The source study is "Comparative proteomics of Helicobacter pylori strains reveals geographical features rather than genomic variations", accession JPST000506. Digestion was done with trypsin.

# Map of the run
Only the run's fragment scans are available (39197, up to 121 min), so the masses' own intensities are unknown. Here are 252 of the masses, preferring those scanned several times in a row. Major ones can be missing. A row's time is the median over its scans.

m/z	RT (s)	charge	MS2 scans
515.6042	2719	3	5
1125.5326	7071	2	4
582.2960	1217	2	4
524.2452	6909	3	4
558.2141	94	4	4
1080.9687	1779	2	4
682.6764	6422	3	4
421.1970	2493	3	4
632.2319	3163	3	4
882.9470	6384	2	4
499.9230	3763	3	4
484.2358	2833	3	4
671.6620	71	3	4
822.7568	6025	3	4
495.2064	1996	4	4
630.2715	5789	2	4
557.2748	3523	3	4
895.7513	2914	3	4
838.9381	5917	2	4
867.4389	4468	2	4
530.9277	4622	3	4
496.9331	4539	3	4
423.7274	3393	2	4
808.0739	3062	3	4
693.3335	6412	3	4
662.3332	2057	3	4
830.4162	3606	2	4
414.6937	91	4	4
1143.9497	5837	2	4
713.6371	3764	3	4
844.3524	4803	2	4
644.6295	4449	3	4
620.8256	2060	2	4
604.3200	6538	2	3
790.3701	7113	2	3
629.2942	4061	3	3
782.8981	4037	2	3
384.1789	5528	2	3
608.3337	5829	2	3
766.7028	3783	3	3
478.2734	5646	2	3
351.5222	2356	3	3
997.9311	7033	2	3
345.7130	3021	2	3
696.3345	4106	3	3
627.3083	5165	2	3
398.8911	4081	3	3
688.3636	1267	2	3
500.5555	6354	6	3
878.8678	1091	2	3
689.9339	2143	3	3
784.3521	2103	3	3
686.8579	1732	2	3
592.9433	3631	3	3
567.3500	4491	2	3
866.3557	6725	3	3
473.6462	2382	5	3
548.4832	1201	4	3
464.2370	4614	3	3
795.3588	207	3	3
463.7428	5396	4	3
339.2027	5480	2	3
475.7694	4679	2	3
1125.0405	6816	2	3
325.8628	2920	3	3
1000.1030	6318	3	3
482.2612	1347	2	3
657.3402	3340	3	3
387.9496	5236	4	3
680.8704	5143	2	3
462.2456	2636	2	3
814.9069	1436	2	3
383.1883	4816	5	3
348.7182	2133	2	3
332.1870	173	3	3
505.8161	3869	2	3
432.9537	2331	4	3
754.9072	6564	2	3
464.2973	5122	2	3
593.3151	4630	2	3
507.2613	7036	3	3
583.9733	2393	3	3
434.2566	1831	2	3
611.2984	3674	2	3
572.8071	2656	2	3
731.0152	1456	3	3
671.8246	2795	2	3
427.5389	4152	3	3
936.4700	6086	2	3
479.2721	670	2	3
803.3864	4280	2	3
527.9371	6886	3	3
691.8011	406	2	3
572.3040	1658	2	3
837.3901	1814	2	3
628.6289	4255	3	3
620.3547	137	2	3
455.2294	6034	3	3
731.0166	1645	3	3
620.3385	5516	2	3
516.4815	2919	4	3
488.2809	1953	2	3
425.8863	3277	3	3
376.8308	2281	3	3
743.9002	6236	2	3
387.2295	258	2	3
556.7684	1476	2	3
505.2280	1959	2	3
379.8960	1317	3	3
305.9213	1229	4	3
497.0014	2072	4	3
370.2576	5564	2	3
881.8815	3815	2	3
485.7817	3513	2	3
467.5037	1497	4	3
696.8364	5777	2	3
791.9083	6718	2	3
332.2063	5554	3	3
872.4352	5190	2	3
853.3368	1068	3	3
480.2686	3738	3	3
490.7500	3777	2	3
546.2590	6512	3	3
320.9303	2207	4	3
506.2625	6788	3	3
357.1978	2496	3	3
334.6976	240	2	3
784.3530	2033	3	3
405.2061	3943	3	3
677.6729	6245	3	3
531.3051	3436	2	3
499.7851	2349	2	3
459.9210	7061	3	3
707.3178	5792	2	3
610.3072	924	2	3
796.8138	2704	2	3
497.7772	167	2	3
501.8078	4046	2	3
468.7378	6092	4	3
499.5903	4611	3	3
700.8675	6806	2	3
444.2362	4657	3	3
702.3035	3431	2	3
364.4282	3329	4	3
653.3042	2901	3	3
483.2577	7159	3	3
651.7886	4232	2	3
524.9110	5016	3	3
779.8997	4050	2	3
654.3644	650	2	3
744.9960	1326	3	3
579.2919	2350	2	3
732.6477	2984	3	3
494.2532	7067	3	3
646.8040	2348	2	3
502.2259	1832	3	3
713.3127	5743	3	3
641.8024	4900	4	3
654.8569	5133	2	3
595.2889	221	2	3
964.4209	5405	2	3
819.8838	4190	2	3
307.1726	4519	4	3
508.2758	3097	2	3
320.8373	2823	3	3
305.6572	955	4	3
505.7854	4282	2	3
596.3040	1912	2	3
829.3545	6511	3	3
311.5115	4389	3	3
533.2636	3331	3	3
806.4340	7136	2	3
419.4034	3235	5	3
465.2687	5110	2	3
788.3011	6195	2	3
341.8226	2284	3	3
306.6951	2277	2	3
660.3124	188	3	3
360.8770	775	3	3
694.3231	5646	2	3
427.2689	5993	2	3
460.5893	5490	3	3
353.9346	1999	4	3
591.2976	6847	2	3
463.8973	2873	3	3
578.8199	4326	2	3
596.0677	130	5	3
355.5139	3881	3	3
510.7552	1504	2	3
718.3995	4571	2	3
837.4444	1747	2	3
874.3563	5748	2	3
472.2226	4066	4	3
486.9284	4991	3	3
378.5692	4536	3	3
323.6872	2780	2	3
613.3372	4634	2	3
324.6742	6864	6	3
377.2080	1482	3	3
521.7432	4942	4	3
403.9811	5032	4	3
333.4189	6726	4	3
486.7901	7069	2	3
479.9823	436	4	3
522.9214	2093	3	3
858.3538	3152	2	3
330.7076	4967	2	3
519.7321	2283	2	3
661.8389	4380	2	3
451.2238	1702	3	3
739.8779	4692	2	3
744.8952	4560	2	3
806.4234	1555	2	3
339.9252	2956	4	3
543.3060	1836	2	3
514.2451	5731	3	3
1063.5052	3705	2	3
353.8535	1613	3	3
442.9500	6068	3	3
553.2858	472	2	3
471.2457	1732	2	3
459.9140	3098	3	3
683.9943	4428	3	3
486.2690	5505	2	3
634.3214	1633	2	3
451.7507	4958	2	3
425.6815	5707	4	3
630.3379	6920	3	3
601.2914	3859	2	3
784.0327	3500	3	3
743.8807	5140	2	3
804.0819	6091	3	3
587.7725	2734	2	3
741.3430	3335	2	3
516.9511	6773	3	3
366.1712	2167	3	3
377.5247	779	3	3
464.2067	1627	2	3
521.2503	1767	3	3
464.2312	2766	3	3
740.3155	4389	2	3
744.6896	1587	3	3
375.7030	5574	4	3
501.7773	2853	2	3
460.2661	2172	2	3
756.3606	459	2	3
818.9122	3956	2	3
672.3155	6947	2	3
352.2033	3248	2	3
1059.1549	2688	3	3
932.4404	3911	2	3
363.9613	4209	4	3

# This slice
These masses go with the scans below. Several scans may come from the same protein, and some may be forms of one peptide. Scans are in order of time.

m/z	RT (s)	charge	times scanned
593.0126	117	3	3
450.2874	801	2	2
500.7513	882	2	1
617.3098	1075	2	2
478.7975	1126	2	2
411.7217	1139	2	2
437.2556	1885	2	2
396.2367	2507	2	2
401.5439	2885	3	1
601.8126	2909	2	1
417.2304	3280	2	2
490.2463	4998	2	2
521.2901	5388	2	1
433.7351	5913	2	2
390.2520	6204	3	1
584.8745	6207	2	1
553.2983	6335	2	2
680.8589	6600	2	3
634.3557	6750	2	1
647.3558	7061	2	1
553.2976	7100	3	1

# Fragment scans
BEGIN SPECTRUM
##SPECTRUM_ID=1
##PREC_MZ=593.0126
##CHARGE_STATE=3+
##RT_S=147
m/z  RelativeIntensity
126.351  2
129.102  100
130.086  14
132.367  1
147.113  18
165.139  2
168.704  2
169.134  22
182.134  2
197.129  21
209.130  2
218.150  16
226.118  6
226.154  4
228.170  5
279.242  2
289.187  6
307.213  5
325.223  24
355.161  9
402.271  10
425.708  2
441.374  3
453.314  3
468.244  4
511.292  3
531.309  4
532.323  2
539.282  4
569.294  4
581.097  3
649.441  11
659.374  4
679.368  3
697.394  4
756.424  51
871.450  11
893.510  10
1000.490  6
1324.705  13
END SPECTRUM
Fragment assignments: 129.102: y1-H2O+, 756.424: y7+, 325.223: b3+, 169.134: internal PV-CO, 197.129: internal PV, 147.113: y1+, 218.150: y2+, 130.086: y1-NH3+, 1324.705: y12+, 649.441: b6+, 871.450: y8+, 402.271: y4+, 355.161: internal PQE, 289.187: y3+, 226.118: internal PQ, 1000.490: y9+, 228.170: internal VK, 307.213: b3-H2O+, 569.294: internal PVKED, 531.309: y5+, 226.154: b2+, 539.282: internal PQELA, 659.374: y6+, 468.244: internal PQEL, 453.314: b4+, 679.368: b12-H2O++, 209.130: b2-NH3+
Candidate peptides:
- KPVKPVKEDPQELAAK (secure)
Source protein: PDZ domain-containing protein (F7218_02155, A0A7K1NZ75)

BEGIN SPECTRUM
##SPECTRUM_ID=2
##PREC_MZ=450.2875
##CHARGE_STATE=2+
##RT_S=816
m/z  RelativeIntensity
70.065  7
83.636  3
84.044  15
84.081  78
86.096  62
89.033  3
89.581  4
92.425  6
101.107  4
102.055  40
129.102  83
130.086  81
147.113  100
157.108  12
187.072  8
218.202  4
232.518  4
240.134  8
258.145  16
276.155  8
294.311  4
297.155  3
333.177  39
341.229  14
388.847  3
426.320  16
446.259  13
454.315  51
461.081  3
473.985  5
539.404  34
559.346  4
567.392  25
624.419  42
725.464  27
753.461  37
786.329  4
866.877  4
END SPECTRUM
Fragment assignments: 147.113: y1+, 129.102: y1-H2O+, 130.086: y1-NH3+, 84.081: immonium K-NH3, 86.096: immonium L/I, 454.315: b4+, 624.419: b6+, 102.055: immonium E, 333.177: y3+, 753.461: b7+, 539.404: a5+, 725.464: a7+, 567.392: b5+, 258.145: y2-H2O+, 426.320: a4+, 84.044: immonium E-H2O, 341.229: b3+, 446.259: y4+, 187.072: internal GE, 276.155: y2+, 559.346: y5+, 101.107: immonium K
Candidate peptides:
- RAIIIGEK (secure)
Source protein: PDZ domain-containing protein (F7218_02155, A0A7K1NZ75)

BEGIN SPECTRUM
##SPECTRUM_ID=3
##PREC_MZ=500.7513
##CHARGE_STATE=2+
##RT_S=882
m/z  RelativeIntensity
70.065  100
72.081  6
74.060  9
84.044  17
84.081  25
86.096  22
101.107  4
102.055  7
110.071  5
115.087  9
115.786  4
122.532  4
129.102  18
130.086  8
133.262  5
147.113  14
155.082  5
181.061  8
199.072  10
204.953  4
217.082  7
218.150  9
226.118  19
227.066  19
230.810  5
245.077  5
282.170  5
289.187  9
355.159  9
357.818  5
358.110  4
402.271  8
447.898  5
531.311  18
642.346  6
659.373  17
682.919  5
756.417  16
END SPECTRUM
Against scan 1, this peptide measures about 776.53 Da lighter. Shared peaks include that scan's y1+, y2+, y3+, y4+, y5+, y6+ and y7+.
Fragment assignments: 70.065: immonium P, 84.081: immonium K-NH3, 86.096: immonium L/I, 226.118: internal PQ, 227.066: b2-H2O+, 129.102: y1-H2O+, 531.311: y5+, 84.044: immonium E-H2O, 659.373: y6+, 756.417: y7+, 147.113: y1+, 289.187: y3+, 355.159: internal PQE, 218.150: y2+, 402.271: y4+, 130.086: y1-NH3+, 217.082: a2+, 102.055: a1+, 642.346: y6-NH3+, 245.077: b2+, 101.107: immonium K
Candidate peptides:
- EDPQELAAK (secure)
Source protein: PDZ domain-containing protein (F7218_02155, A0A7K1NZ75)

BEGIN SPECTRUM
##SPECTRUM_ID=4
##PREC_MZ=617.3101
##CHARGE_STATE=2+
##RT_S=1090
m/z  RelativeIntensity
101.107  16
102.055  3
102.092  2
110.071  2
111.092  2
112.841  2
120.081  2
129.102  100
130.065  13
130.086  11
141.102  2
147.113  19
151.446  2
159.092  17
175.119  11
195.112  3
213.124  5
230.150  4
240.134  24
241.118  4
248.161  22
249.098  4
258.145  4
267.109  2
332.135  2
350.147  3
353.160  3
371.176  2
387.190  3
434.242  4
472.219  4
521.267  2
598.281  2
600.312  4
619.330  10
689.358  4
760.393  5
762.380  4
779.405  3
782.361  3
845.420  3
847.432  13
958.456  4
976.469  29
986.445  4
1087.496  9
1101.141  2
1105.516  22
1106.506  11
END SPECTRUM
Fragment assignments: 129.102: y1-H2O+, 976.469: y9+, 240.134: b2-H2O+, 1105.516: y10+, 248.161: y2+, 147.113: y1+, 159.092: immonium W, 101.107: a1+, 847.432: y8+, 130.086: y1-NH3+, 1087.496: b10+, 760.393: y7+, 689.358: y6+, 434.242: y3+, 958.456: y9-H2O+, 258.145: b2+, 241.118: b2-NH3+, 600.312: y5-H2O+, 472.219: internal PSWT, 986.445: b9+, 230.150: a2+, 387.190: b3+, 102.055: immonium E, 782.361: b8-H2O+, 598.281: b6-H2O+, 521.267: y4+
Candidate peptides:
- KEESAAPSWTK (secure)
Source protein: Outer membrane protein (F7218_01095, A0A7K1NYL6)

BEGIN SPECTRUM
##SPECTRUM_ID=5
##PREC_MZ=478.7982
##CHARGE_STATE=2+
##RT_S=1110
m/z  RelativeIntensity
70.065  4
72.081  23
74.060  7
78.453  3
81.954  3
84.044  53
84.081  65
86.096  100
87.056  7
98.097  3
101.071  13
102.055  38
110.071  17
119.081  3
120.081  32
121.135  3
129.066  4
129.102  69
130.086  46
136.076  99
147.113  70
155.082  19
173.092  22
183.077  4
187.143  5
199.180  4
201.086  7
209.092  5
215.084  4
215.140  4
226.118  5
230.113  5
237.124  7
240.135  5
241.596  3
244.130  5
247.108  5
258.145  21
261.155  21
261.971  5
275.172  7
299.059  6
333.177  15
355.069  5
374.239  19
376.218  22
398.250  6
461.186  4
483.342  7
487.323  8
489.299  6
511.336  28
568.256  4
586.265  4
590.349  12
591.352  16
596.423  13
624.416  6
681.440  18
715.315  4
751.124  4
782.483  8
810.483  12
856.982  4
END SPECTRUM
Fragment assignments: 86.096: immonium L/I, 147.113: y1+, 129.102: y1-H2O+, 84.081: immonium K-NH3, 84.044: immonium E-H2O, 130.086: y1-NH3+, 102.055: immonium E, 511.336: b4+, 258.145: y2-H2O+, 681.440: b6+, 333.177: y3+, 596.423: a5+, 810.483: b7+, 782.483: a7+, 483.342: a4+, 398.250: b3+, 624.416: b5+
Candidate peptides:
- [+57.0215]-RAIIIGEK (outside chance)
Source protein: PDZ domain-containing protein (F7218_02155, A0A7K1NZ75), if the peptide is right

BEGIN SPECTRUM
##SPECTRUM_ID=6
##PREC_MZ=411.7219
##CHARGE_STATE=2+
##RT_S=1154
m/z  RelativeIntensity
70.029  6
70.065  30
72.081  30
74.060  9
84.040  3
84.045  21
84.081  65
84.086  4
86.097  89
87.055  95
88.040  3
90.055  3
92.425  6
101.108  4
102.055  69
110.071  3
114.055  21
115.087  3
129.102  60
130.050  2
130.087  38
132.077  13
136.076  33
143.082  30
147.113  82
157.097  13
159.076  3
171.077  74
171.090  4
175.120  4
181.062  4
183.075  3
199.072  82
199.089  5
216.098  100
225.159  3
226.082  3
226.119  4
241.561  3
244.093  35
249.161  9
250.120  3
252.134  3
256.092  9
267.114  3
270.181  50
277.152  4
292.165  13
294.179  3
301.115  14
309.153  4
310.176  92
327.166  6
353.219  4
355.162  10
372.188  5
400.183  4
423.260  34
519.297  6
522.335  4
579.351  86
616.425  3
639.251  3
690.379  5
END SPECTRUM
Fragment assignments: 216.098: a2+, 87.055: a1+, 310.176: y2+, 86.097: immonium L/I, 579.351: y5+, 147.113: y1+, 102.055: immonium E, 84.081: immonium K-NH3, 129.102: y1-H2O+, 270.181: internal GVL, 130.087: y1-NH3+, 244.093: b2+, 423.260: y3+, 136.076: immonium Y, 72.081: immonium V, 84.045: immonium E-H2O, 301.115: b3+, 292.165: y2-H2O+, 157.097: internal GV, 690.379: y6-H2O+, 372.188: a4+, 101.108: immonium K, 522.335: y4+, 400.183: b4+, 226.082: b2-H2O+
Candidate peptides:
- NEGVLYK (secure)
Source protein: Ubiquinol-cytochrome C chaperone (BCM300_01625, A0A238GXN9)

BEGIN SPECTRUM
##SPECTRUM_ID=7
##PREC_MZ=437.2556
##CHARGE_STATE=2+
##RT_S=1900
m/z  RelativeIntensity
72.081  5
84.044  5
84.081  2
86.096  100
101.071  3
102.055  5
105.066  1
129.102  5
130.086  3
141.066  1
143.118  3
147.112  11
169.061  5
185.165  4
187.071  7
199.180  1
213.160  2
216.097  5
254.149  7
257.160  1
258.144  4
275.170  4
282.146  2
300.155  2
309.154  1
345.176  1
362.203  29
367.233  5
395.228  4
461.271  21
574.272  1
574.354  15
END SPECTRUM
Fragment assignments: 86.096: immonium L/I, 362.203: y3+, 461.271: y4+, 574.354: y5+, 147.112: y1+, 187.071: b2+, 72.081: immonium V, 216.097: internal SQ, 129.102: y1-H2O+, 84.044: immonium E-H2O, 169.061: b2-H2O+, 102.055: a1+, 258.144: y2-NH3+, 185.165: internal LV-CO, 395.228: b4-H2O+, 275.170: y2+, 101.071: immonium Q, 130.086: y1-NH3+, 282.146: b3-H2O+, 213.160: internal LV, 84.081: immonium K-NH3, 300.155: b3+, 345.176: y3-NH3+, 257.160: y2-H2O+
Candidate peptides:
- EGILVSQK (secure)
Source protein: PDZ domain-containing protein (F7218_02155, A0A7K1NZ75)

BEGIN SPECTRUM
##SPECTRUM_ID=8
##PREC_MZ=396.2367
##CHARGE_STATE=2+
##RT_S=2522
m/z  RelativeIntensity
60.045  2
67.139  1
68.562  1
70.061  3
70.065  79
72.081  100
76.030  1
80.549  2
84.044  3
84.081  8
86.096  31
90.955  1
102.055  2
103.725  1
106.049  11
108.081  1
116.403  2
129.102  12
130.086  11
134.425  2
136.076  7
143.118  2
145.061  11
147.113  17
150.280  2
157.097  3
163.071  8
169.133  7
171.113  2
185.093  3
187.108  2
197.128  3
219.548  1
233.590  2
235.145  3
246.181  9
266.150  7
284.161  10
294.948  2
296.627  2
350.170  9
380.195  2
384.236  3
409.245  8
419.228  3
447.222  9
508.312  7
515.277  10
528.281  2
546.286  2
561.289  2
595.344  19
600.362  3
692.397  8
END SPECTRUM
Fragment assignments: 72.081: immonium V, 70.065: immonium P, 595.344: y5+, 147.113: y1+, 129.102: y1-H2O+, 130.086: y1-NH3+, 284.161: b3+, 447.222: internal PSVY, 246.181: y2+, 350.170: internal SVY, 692.397: y6+, 409.245: y3+, 84.081: immonium K-NH3, 169.133: a2+, 136.076: immonium Y, 508.312: y4+, 266.150: b3-H2O+, 197.128: b2+, 185.093: internal PS, 157.097: internal PS-CO, 60.045: immonium S, 187.108: internal SV, 546.286: b5+, 528.281: b5-H2O+
Candidate peptides:
- VPSVYVK (secure)
Source protein: PDZ domain-containing protein (F7218_02155, A0A7K1NZ75)

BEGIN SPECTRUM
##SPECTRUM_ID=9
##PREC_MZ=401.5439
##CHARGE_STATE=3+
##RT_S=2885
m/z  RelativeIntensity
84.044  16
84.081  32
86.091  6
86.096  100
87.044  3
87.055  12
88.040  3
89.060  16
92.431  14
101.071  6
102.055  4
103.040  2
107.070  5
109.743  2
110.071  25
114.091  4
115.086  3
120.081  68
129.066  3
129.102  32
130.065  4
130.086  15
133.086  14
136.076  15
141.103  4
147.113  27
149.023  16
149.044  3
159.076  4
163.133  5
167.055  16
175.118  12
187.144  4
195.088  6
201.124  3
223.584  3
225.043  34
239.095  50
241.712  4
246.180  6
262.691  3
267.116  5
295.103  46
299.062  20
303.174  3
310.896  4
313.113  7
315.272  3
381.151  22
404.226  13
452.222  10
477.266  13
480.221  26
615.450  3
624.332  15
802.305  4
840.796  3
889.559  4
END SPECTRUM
Fragment assignments: 120.081: immonium F, 84.081: immonium K-NH3, 129.102: y1-H2O+, 147.113: y1+, 480.221: b5+, 110.071: immonium H, 381.151: b4+, 84.044: immonium E-H2O, 130.086: y1-NH3+, 624.332: y6+, 477.266: y5+, 452.222: a5+, 195.088: b2+, 246.180: y2+, 102.055: immonium E
Candidate peptides:
- HGGEVVFSGSVK (secure)
Source protein: UvrABC system protein A (uvrA, P56474)

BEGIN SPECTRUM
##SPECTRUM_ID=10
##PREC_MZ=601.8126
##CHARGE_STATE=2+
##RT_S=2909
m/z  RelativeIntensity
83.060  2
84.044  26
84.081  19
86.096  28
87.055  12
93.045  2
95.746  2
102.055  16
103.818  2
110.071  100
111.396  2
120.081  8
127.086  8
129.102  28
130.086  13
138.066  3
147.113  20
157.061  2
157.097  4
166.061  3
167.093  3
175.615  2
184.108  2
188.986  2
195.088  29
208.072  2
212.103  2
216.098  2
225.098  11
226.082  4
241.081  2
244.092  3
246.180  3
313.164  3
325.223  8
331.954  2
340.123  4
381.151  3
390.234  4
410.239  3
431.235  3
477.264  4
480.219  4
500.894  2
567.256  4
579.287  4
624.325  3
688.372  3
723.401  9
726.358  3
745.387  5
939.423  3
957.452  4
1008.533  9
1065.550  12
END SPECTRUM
The same neutral mass as scan 9, in a different charge state and at about the same time. Shared peaks include scan 9's b2+, b4+, b5+, y1+, y2+, y5+ and y6+.
Fragment assignments: 110.071: immonium H, 195.088: b2+, 129.102: y1-H2O+, 84.044: immonium E-H2O, 147.113: y1+, 84.081: immonium K-NH3, 102.055: immonium E, 130.086: y1-NH3+, 1065.550: y11+, 723.401: y7+, 1008.533: y10+, 120.081: immonium F, 579.287: b6+, 957.452: b10+, 480.219: b5+, 226.082: internal GGE-H2O, 477.264: y5+, 390.234: y4+, 246.180: y2+, 939.423: b10-H2O+, 726.358: b7+, 381.151: b4+, 167.093: a2+, 244.092: internal GGE, 624.325: y6+
Candidate peptides:
- HGGEVVFSGSVK (secure)
Source protein: UvrABC system protein A (uvrA, P56474)

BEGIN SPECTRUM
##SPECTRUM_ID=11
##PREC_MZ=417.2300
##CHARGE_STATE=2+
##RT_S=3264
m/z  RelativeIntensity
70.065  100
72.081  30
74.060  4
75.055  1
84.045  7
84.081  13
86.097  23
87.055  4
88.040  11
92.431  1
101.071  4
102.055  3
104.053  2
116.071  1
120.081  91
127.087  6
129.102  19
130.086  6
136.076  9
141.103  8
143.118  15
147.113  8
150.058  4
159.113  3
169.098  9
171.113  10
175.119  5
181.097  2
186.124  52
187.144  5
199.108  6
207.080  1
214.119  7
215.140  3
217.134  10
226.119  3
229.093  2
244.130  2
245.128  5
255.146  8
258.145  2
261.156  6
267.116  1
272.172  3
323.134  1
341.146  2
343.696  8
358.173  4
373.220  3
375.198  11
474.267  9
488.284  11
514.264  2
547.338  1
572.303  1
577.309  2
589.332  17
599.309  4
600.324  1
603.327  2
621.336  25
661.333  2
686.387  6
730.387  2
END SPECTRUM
Fragment assignments: 70.065: immonium P, 120.081: immonium F, 86.097: immonium L/I, 129.102: y1-H2O+, 589.332: y5+, 84.081: immonium K-NH3, 375.198: y3+, 488.284: y4+, 217.134: a2+, 171.113: internal PT-CO, 147.113: y1+, 343.696: y6++, 261.156: y2+, 199.108: internal PT, 130.086: y1-NH3+, 686.387: y6+, 245.128: b2+, 187.144: internal TI-CO, 74.060: immonium T, 87.055: immonium N, 358.173: y3-NH3+, 215.140: internal TI, 181.097: internal PT-H2O, 244.130: y2-NH3+, 229.093: internal NN, 572.303: y5-NH3+
Candidate peptides:
- FPTINNK (uncertain)
- FPTLNNK (uncertain)
Leucine and isoleucine cannot be told apart here.
Source protein: Outer membrane protein (F7218_01095, A0A7K1NYL6)

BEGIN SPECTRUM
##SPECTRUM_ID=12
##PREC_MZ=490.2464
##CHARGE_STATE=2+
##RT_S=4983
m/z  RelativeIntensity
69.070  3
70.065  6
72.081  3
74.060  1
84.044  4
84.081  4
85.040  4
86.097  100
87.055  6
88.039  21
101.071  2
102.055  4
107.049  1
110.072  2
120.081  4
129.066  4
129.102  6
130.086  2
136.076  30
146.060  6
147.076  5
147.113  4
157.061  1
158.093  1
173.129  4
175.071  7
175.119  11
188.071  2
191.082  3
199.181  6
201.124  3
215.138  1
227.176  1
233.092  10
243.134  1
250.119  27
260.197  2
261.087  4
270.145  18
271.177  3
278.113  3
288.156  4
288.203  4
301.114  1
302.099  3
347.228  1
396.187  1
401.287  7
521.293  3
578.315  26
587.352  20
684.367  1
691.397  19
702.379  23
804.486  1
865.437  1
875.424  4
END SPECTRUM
Fragment assignments: 86.097: immonium L/I, 136.076: immonium Y, 250.119: a2+, 702.379: y6+, 88.039: immonium D, 587.352: y5+, 175.119: y1+, 401.287: y3+, 87.055: a1+, 199.181: internal IL-CO, 102.055: immonium E, 261.087: b2-NH3+, 84.044: immonium E-H2O, 288.203: y2+, 278.113: b2+, 302.099: internal DGE, 271.177: y2-NH3+, 158.093: y1-NH3+, 865.437: y7+, 684.367: y6-H2O+, 227.176: internal IL, 215.138: internal EI-CO, 243.134: internal EI
Candidate peptides:
- NYDGEILR (secure)
Source protein: Cysteine--tRNA ligase (cysS, P41259)

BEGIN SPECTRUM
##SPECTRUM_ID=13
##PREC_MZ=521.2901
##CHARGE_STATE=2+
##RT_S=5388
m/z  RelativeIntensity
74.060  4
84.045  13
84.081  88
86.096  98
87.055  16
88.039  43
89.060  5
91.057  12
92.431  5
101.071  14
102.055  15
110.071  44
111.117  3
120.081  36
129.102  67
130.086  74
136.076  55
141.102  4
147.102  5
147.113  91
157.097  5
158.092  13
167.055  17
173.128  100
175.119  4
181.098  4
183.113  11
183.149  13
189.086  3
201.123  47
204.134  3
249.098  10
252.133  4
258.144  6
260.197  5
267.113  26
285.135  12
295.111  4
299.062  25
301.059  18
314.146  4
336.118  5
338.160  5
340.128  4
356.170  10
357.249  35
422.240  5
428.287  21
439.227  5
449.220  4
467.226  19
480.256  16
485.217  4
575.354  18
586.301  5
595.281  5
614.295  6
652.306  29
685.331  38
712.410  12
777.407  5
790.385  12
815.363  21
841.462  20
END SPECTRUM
Fragment assignments: 173.128: a2+, 86.096: immonium L/I, 147.113: y1+, 84.081: immonium K-NH3, 130.086: y1-NH3+, 129.102: y1-H2O+, 201.123: b2+, 110.071: immonium H, 685.331: b6+, 120.081: immonium F, 357.249: y3+, 428.287: y4+, 841.462: y7+, 467.226: b4+, 575.354: y5+, 102.055: immonium E, 84.045: immonium E-H2O, 712.410: y6+, 285.135: internal HF, 183.113: b2-H2O+, 356.170: internal HFA, 614.295: b5+, 439.227: b8-H2O++, 586.301: a5+, 260.197: y2+, 485.217: internal EHFA, 449.220: b4-H2O+
Candidate peptides:
- SLEHFAPIK (secure)
Source protein: DUF342 domain-containing protein (HG562_04470, A0AAE7P6C7)

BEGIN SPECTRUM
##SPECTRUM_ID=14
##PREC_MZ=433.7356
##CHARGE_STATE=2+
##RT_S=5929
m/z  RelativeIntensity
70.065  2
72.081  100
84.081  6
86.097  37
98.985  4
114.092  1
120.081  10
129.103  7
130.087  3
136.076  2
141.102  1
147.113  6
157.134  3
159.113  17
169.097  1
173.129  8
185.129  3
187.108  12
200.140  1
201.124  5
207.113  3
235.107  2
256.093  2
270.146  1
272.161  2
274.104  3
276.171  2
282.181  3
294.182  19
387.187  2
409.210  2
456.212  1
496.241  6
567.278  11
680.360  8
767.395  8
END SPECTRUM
Fragment assignments: 72.081: immonium V, 86.097: immonium L/I, 294.182: y2+, 159.113: a2+, 187.108: b2+, 567.278: y5+, 120.081: immonium F, 767.395: y7+, 173.129: internal SL-CO, 680.360: y6+, 129.103: y1-H2O+, 147.113: y1+, 496.241: y4+, 84.081: immonium K-NH3, 201.124: internal SL, 282.181: b3-H2O+, 274.104: internal ASD, 185.129: internal LA, 130.087: y1-NH3+, 157.134: internal LA-CO, 272.161: internal SLA, 276.171: y2-H2O+, 387.187: internal LASD, 256.093: internal ASD-H2O, 409.210: y3+, 169.097: b2-H2O+
Candidate peptides:
- VSLASDFK (secure)
Source protein: Urease accessory protein UreE (ureE, Q09064)

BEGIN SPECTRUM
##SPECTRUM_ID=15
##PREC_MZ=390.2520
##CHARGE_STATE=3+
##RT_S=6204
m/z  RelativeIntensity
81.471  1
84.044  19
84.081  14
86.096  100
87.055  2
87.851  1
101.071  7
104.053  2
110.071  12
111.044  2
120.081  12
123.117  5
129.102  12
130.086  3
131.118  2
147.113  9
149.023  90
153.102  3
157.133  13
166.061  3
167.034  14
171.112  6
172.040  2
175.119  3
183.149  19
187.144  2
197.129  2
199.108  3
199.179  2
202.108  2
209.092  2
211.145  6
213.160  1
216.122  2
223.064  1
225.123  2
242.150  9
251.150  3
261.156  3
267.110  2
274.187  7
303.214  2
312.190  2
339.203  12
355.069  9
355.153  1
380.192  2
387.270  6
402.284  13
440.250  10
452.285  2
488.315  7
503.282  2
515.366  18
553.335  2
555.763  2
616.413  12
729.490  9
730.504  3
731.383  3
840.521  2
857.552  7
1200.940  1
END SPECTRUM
Fragment assignments: 86.096: immonium L/I, 84.044: immonium Q-NH3, 515.366: y4+, 84.081: immonium K-NH3, 402.284: y3+, 339.203: internal PIQ, 616.413: y5+, 129.102: y1-H2O+, 440.250: b4+, 729.490: y6+, 147.113: y1+, 857.552: y7+, 101.071: immonium Q, 171.112: a2+, 199.108: b2+, 130.086: y1-NH3+, 452.285: internal PIQI, 303.214: y2+, 553.335: b5+, 312.190: b3+, 840.521: y7-NH3+
Candidate peptides:
- TPIQITIVRK (secure)
Source protein: PDZ domain-containing protein (F7218_02155, A0A7K1NZ75)

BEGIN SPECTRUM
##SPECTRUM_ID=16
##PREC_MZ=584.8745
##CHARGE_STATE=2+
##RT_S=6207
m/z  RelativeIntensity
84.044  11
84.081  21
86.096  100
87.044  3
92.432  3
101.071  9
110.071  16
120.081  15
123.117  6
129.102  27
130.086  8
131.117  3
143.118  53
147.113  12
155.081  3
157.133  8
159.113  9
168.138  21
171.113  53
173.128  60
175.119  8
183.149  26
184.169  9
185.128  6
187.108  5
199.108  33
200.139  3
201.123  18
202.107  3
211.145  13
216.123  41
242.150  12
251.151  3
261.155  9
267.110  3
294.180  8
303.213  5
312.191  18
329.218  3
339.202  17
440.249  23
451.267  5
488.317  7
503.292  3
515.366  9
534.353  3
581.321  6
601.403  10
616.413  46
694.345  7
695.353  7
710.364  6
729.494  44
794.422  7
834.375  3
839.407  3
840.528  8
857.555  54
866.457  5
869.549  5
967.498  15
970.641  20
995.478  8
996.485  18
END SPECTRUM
The same neutral mass as scan 15, at another charge and at about the same time. Recurring here: scan 15's b3+, b4+, y1+, y2+, y4+, y5+, y6+ and y7+.
Fragment assignments: 86.096: immonium L/I, 857.555: y7+, 171.113: a2+, 616.413: y5+, 729.494: y6+, 199.108: b2+, 129.102: y1-H2O+, 183.149: internal PI-CO, 440.249: b4+, 84.081: immonium K-NH3, 970.641: y8+, 312.191: b3+, 339.202: internal PIQ, 211.145: internal PI, 242.150: internal IQ, 147.113: y1+, 84.044: immonium Q-NH3, 101.071: immonium Q, 515.366: y4+, 294.180: b3-H2O+, 840.528: y7-NH3+, 130.086: y1-NH3+, 303.213: y2+, 534.353: y9++
Candidate peptides:
- TPIQITIVRK (secure)
Source protein: PDZ domain-containing protein (F7218_02155, A0A7K1NZ75)

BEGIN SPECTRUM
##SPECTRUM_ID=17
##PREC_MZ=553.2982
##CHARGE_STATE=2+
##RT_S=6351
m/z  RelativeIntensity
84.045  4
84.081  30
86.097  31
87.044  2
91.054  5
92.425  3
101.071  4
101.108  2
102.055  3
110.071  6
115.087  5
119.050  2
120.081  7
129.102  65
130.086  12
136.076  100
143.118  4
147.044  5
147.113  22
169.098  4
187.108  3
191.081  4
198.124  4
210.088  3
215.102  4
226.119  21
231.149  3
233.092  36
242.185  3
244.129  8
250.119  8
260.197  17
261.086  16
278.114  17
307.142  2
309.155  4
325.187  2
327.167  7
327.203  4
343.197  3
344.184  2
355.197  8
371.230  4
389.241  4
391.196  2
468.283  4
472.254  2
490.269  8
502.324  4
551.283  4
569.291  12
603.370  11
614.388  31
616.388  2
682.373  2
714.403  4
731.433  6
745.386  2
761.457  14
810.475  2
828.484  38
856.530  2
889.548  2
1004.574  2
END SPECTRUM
Fragment assignments: 136.076: immonium Y, 129.102: y1-H2O+, 828.484: y7+, 86.097: immonium L/I, 84.081: immonium K-NH3, 147.113: y1+, 226.119: internal PQ, 260.197: y2+, 278.114: b2+, 261.086: b2-NH3+, 130.086: y1-NH3+, 569.291: internal PQTLE, 603.370: y5+, 250.119: a2+, 327.167: internal PQT, 731.433: y6+, 502.324: y4+, 101.071: immonium Q, 389.241: y3+, 309.155: internal PQT-H2O, 198.124: internal PQ-CO, 714.403: y6-NH3+, 371.230: y3-H2O+, 84.045: immonium E-H2O, 242.185: y2-H2O+, 102.055: immonium E, 682.373: internal PQTLEI, 810.475: y7-H2O+, 101.108: immonium K, 344.184: internal TLE
Candidate peptides:
- YNPQTLEIK (secure)
Source protein: UvrABC system protein A (uvrA, P56474)
Likely co-fragmented peptide: VDKFPTGVLK, 2+, precursor 552.33. Ions: 215.102: b2+, 343.197: b3+, 490.269: b4+, 614.388: y6+, 745.386: b7+, 761.457: y7+, 889.548: y8+, 1004.574: y9+

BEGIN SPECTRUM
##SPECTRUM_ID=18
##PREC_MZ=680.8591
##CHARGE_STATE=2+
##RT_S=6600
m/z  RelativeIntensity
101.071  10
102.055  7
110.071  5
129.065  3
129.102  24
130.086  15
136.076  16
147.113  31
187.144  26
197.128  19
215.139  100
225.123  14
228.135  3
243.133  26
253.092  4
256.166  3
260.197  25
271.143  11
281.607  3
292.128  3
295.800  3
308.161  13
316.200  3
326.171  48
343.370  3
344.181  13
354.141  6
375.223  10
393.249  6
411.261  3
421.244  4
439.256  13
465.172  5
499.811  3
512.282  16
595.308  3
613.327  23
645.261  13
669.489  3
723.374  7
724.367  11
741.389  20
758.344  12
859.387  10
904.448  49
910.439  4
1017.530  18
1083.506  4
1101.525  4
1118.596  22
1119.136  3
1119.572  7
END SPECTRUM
Fragment assignments: 215.139: a2+, 904.448: y7+, 326.171: b3-H2O+, 147.113: y1+, 243.133: b2+, 260.197: y2+, 129.102: y1-H2O+, 613.327: y5+, 741.389: y6+, 1017.530: y8+, 512.282: y4+, 136.076: immonium Y, 130.086: y1-NH3+, 225.123: b2-H2O+, 439.256: b4-H2O+, 344.181: b3+, 724.367: y6-NH3+, 375.223: y3+, 101.071: immonium Q, 102.055: a1+, 723.374: y6-H2O+, 354.141: internal THD, 110.071: immonium H, 1083.506: b9-H2O+, 1101.525: b9+, 253.092: internal HD, 292.128: internal YQ
Candidate peptides:
- ELTLYQTHDIK (secure)
Source protein: DUF342 domain-containing protein (HG562_04470, A0AAE7P6C7)

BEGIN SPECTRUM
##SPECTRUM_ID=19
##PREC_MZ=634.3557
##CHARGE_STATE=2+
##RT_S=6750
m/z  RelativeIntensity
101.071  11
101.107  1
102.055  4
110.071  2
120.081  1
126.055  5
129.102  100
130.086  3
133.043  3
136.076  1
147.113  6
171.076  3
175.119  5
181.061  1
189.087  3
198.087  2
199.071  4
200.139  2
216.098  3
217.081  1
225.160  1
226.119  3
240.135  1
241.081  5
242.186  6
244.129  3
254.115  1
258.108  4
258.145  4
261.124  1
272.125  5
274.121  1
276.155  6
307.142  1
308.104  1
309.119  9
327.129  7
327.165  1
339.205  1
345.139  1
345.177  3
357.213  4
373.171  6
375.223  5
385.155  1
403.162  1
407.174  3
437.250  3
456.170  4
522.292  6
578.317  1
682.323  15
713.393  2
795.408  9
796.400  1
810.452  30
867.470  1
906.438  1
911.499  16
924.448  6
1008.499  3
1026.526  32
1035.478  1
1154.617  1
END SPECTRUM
Fragment assignments: 1026.526: y8+, 810.452: y6+, 911.499: y7+, 242.186: b2+, 175.119: y1+, 357.213: b3+, 345.177: internal KDT, 437.250: y3+, 713.393: y5+, 225.160: b2-NH3+, 327.165: internal KDT-H2O, 101.107: immonium K, 136.076: immonium Y, 1154.617: y9+, 339.205: b3-H2O+
Candidate peptides:
- IKDTPYLYVR (secure)
Source protein: PDZ domain-containing protein (F7218_02155, A0A7K1NZ75)
Likely co-fragmented peptide: ESQEIC[+57.0215]FVEK, 2+, precursor 634.80. Ions: 147.113: y1+, 217.081: b2+, 276.155: y2+, 345.139: b3+, 375.223: y3+, 522.292: y4+, 682.323: y5+, 795.408: y6+, 924.448: y7+

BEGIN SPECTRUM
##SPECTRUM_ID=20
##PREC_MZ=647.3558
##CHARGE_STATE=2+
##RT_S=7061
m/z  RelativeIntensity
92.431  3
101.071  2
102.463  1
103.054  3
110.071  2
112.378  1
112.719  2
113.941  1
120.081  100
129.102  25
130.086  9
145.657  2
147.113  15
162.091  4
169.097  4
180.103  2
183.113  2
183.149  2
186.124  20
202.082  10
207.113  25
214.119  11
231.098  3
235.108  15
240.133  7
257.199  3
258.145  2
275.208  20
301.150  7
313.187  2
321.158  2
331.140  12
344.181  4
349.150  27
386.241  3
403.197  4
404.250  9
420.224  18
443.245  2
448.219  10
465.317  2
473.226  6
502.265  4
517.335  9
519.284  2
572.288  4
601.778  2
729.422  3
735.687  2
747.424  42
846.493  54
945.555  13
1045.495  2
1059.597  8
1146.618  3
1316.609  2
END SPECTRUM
Fragment assignments: 120.081: immonium F, 846.493: y7+, 747.424: y6+, 349.150: b3+, 207.113: a2+, 129.102: y1-H2O+, 275.208: y2+, 186.124: internal NV-CO, 420.224: a4+, 147.113: y1+, 235.108: b2+, 945.555: y8+, 331.140: b3-H2O+, 214.119: internal NV, 448.219: b4+, 202.082: internal SN, 517.335: y4+, 130.086: y1-NH3+, 404.250: y3+, 1059.597: y9+, 301.150: internal SNV, 240.133: internal EK-H2O, 473.226: internal TEIE, 344.181: internal TEI, 257.199: y2-H2O+, 231.098: internal TE, 386.241: y3-H2O+, 258.145: internal EK, 313.187: internal NVV, 321.158: a3+
Candidate peptides:
- FSNVVTEIEKK (secure)
Source protein: PDZ domain-containing protein (F7218_02155, A0A7K1NZ75)

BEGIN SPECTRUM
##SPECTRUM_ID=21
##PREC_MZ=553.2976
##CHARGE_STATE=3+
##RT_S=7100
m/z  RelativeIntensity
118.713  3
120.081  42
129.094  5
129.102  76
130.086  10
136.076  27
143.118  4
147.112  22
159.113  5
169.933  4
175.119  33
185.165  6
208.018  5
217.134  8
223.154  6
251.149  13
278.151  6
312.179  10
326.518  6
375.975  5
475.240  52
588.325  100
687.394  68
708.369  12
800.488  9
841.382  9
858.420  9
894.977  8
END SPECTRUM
Fragment assignments: 588.325: y4+, 687.394: y5+, 475.240: y3+, 120.081: immonium F, 175.119: y1+, 136.076: immonium Y, 312.179: y2+, 841.382: b7-NH3+, 800.488: y6+, 858.420: b7+
Candidate peptides:
- NPFKQENIVIYHR (probable)
Source protein: DUF342 domain-containing protein (HG562_04470, A0AAE7P6C7)

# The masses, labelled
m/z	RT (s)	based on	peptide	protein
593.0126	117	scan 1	KPVKPVKEDPQELAAK	PDZ domain-containing protein (A0A7K1NZ75)
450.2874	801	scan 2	RAIIIGEK	PDZ domain-containing protein (A0A7K1NZ75)
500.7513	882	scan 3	EDPQELAAK	PDZ domain-containing protein (A0A7K1NZ75)
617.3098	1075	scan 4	KEESAAPSWTK	Outer membrane protein (A0A7K1NYL6)
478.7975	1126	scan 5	[+57.0215]-RAIIIGEK (only a guess)	PDZ domain-containing protein (A0A7K1NZ75), if the peptide is right
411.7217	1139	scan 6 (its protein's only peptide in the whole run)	NEGVLYK	Ubiquinol-cytochrome C chaperone (A0A238GXN9) (rests on one peptide)
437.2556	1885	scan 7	EGILVSQK	PDZ domain-containing protein (A0A7K1NZ75)
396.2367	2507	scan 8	VPSVYVK	PDZ domain-containing protein (A0A7K1NZ75)
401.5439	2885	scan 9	HGGEVVFSGSVK	uvrA
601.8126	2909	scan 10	HGGEVVFSGSVK	uvrA
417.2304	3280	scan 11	FPTINNK (I or L uncertain)	Outer membrane protein (A0A7K1NYL6)
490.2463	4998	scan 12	NYDGEILR	cysS
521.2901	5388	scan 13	SLEHFAPIK	DUF342 domain-containing protein (A0AAE7P6C7)
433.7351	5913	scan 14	VSLASDFK	ureE
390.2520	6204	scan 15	TPIQITIVRK	PDZ domain-containing protein (A0A7K1NZ75)
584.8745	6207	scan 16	TPIQITIVRK	PDZ domain-containing protein (A0A7K1NZ75)
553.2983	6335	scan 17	YNPQTLEIK	uvrA
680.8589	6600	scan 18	ELTLYQTHDIK	DUF342 domain-containing protein (A0AAE7P6C7)
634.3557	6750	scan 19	IKDTPYLYVR	PDZ domain-containing protein (A0A7K1NZ75)
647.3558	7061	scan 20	FSNVVTEIEKK	PDZ domain-containing protein (A0A7K1NZ75)
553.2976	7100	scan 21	NPFKQENIVIYHR	DUF342 domain-containing protein (A0AAE7P6C7)

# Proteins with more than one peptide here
- Scans 1, 2, 3, 7, 8, 15, 16, 19 and 20: 8 peptides of PDZ domain-containing protein (F7218_02155, A0A7K1NZ75). These scans cover residues 32-47, 55-65, 172-181, 198-204, 206-215, 265-272 and 319-326 of its 459 residues. Scan 5 may belong here too.
- Scans 4 and 11: 2 peptides of Outer membrane protein (F7218_01095, A0A7K1NYL6). These scans cover residues 30-40 and 223-229 of its 254 residues.
- Scans 9, 10 and 17: 2 peptides of UvrABC system protein A (uvrA, P56474). These scans cover residues 560-571 and 762-770 of its 935 residues.
- Scans 13, 18 and 21: 3 peptides of DUF342 domain-containing protein (HG562_04470, A0AAE7P6C7). These scans cover residues 2-10, 75-85 and 565-577 of its 614 residues.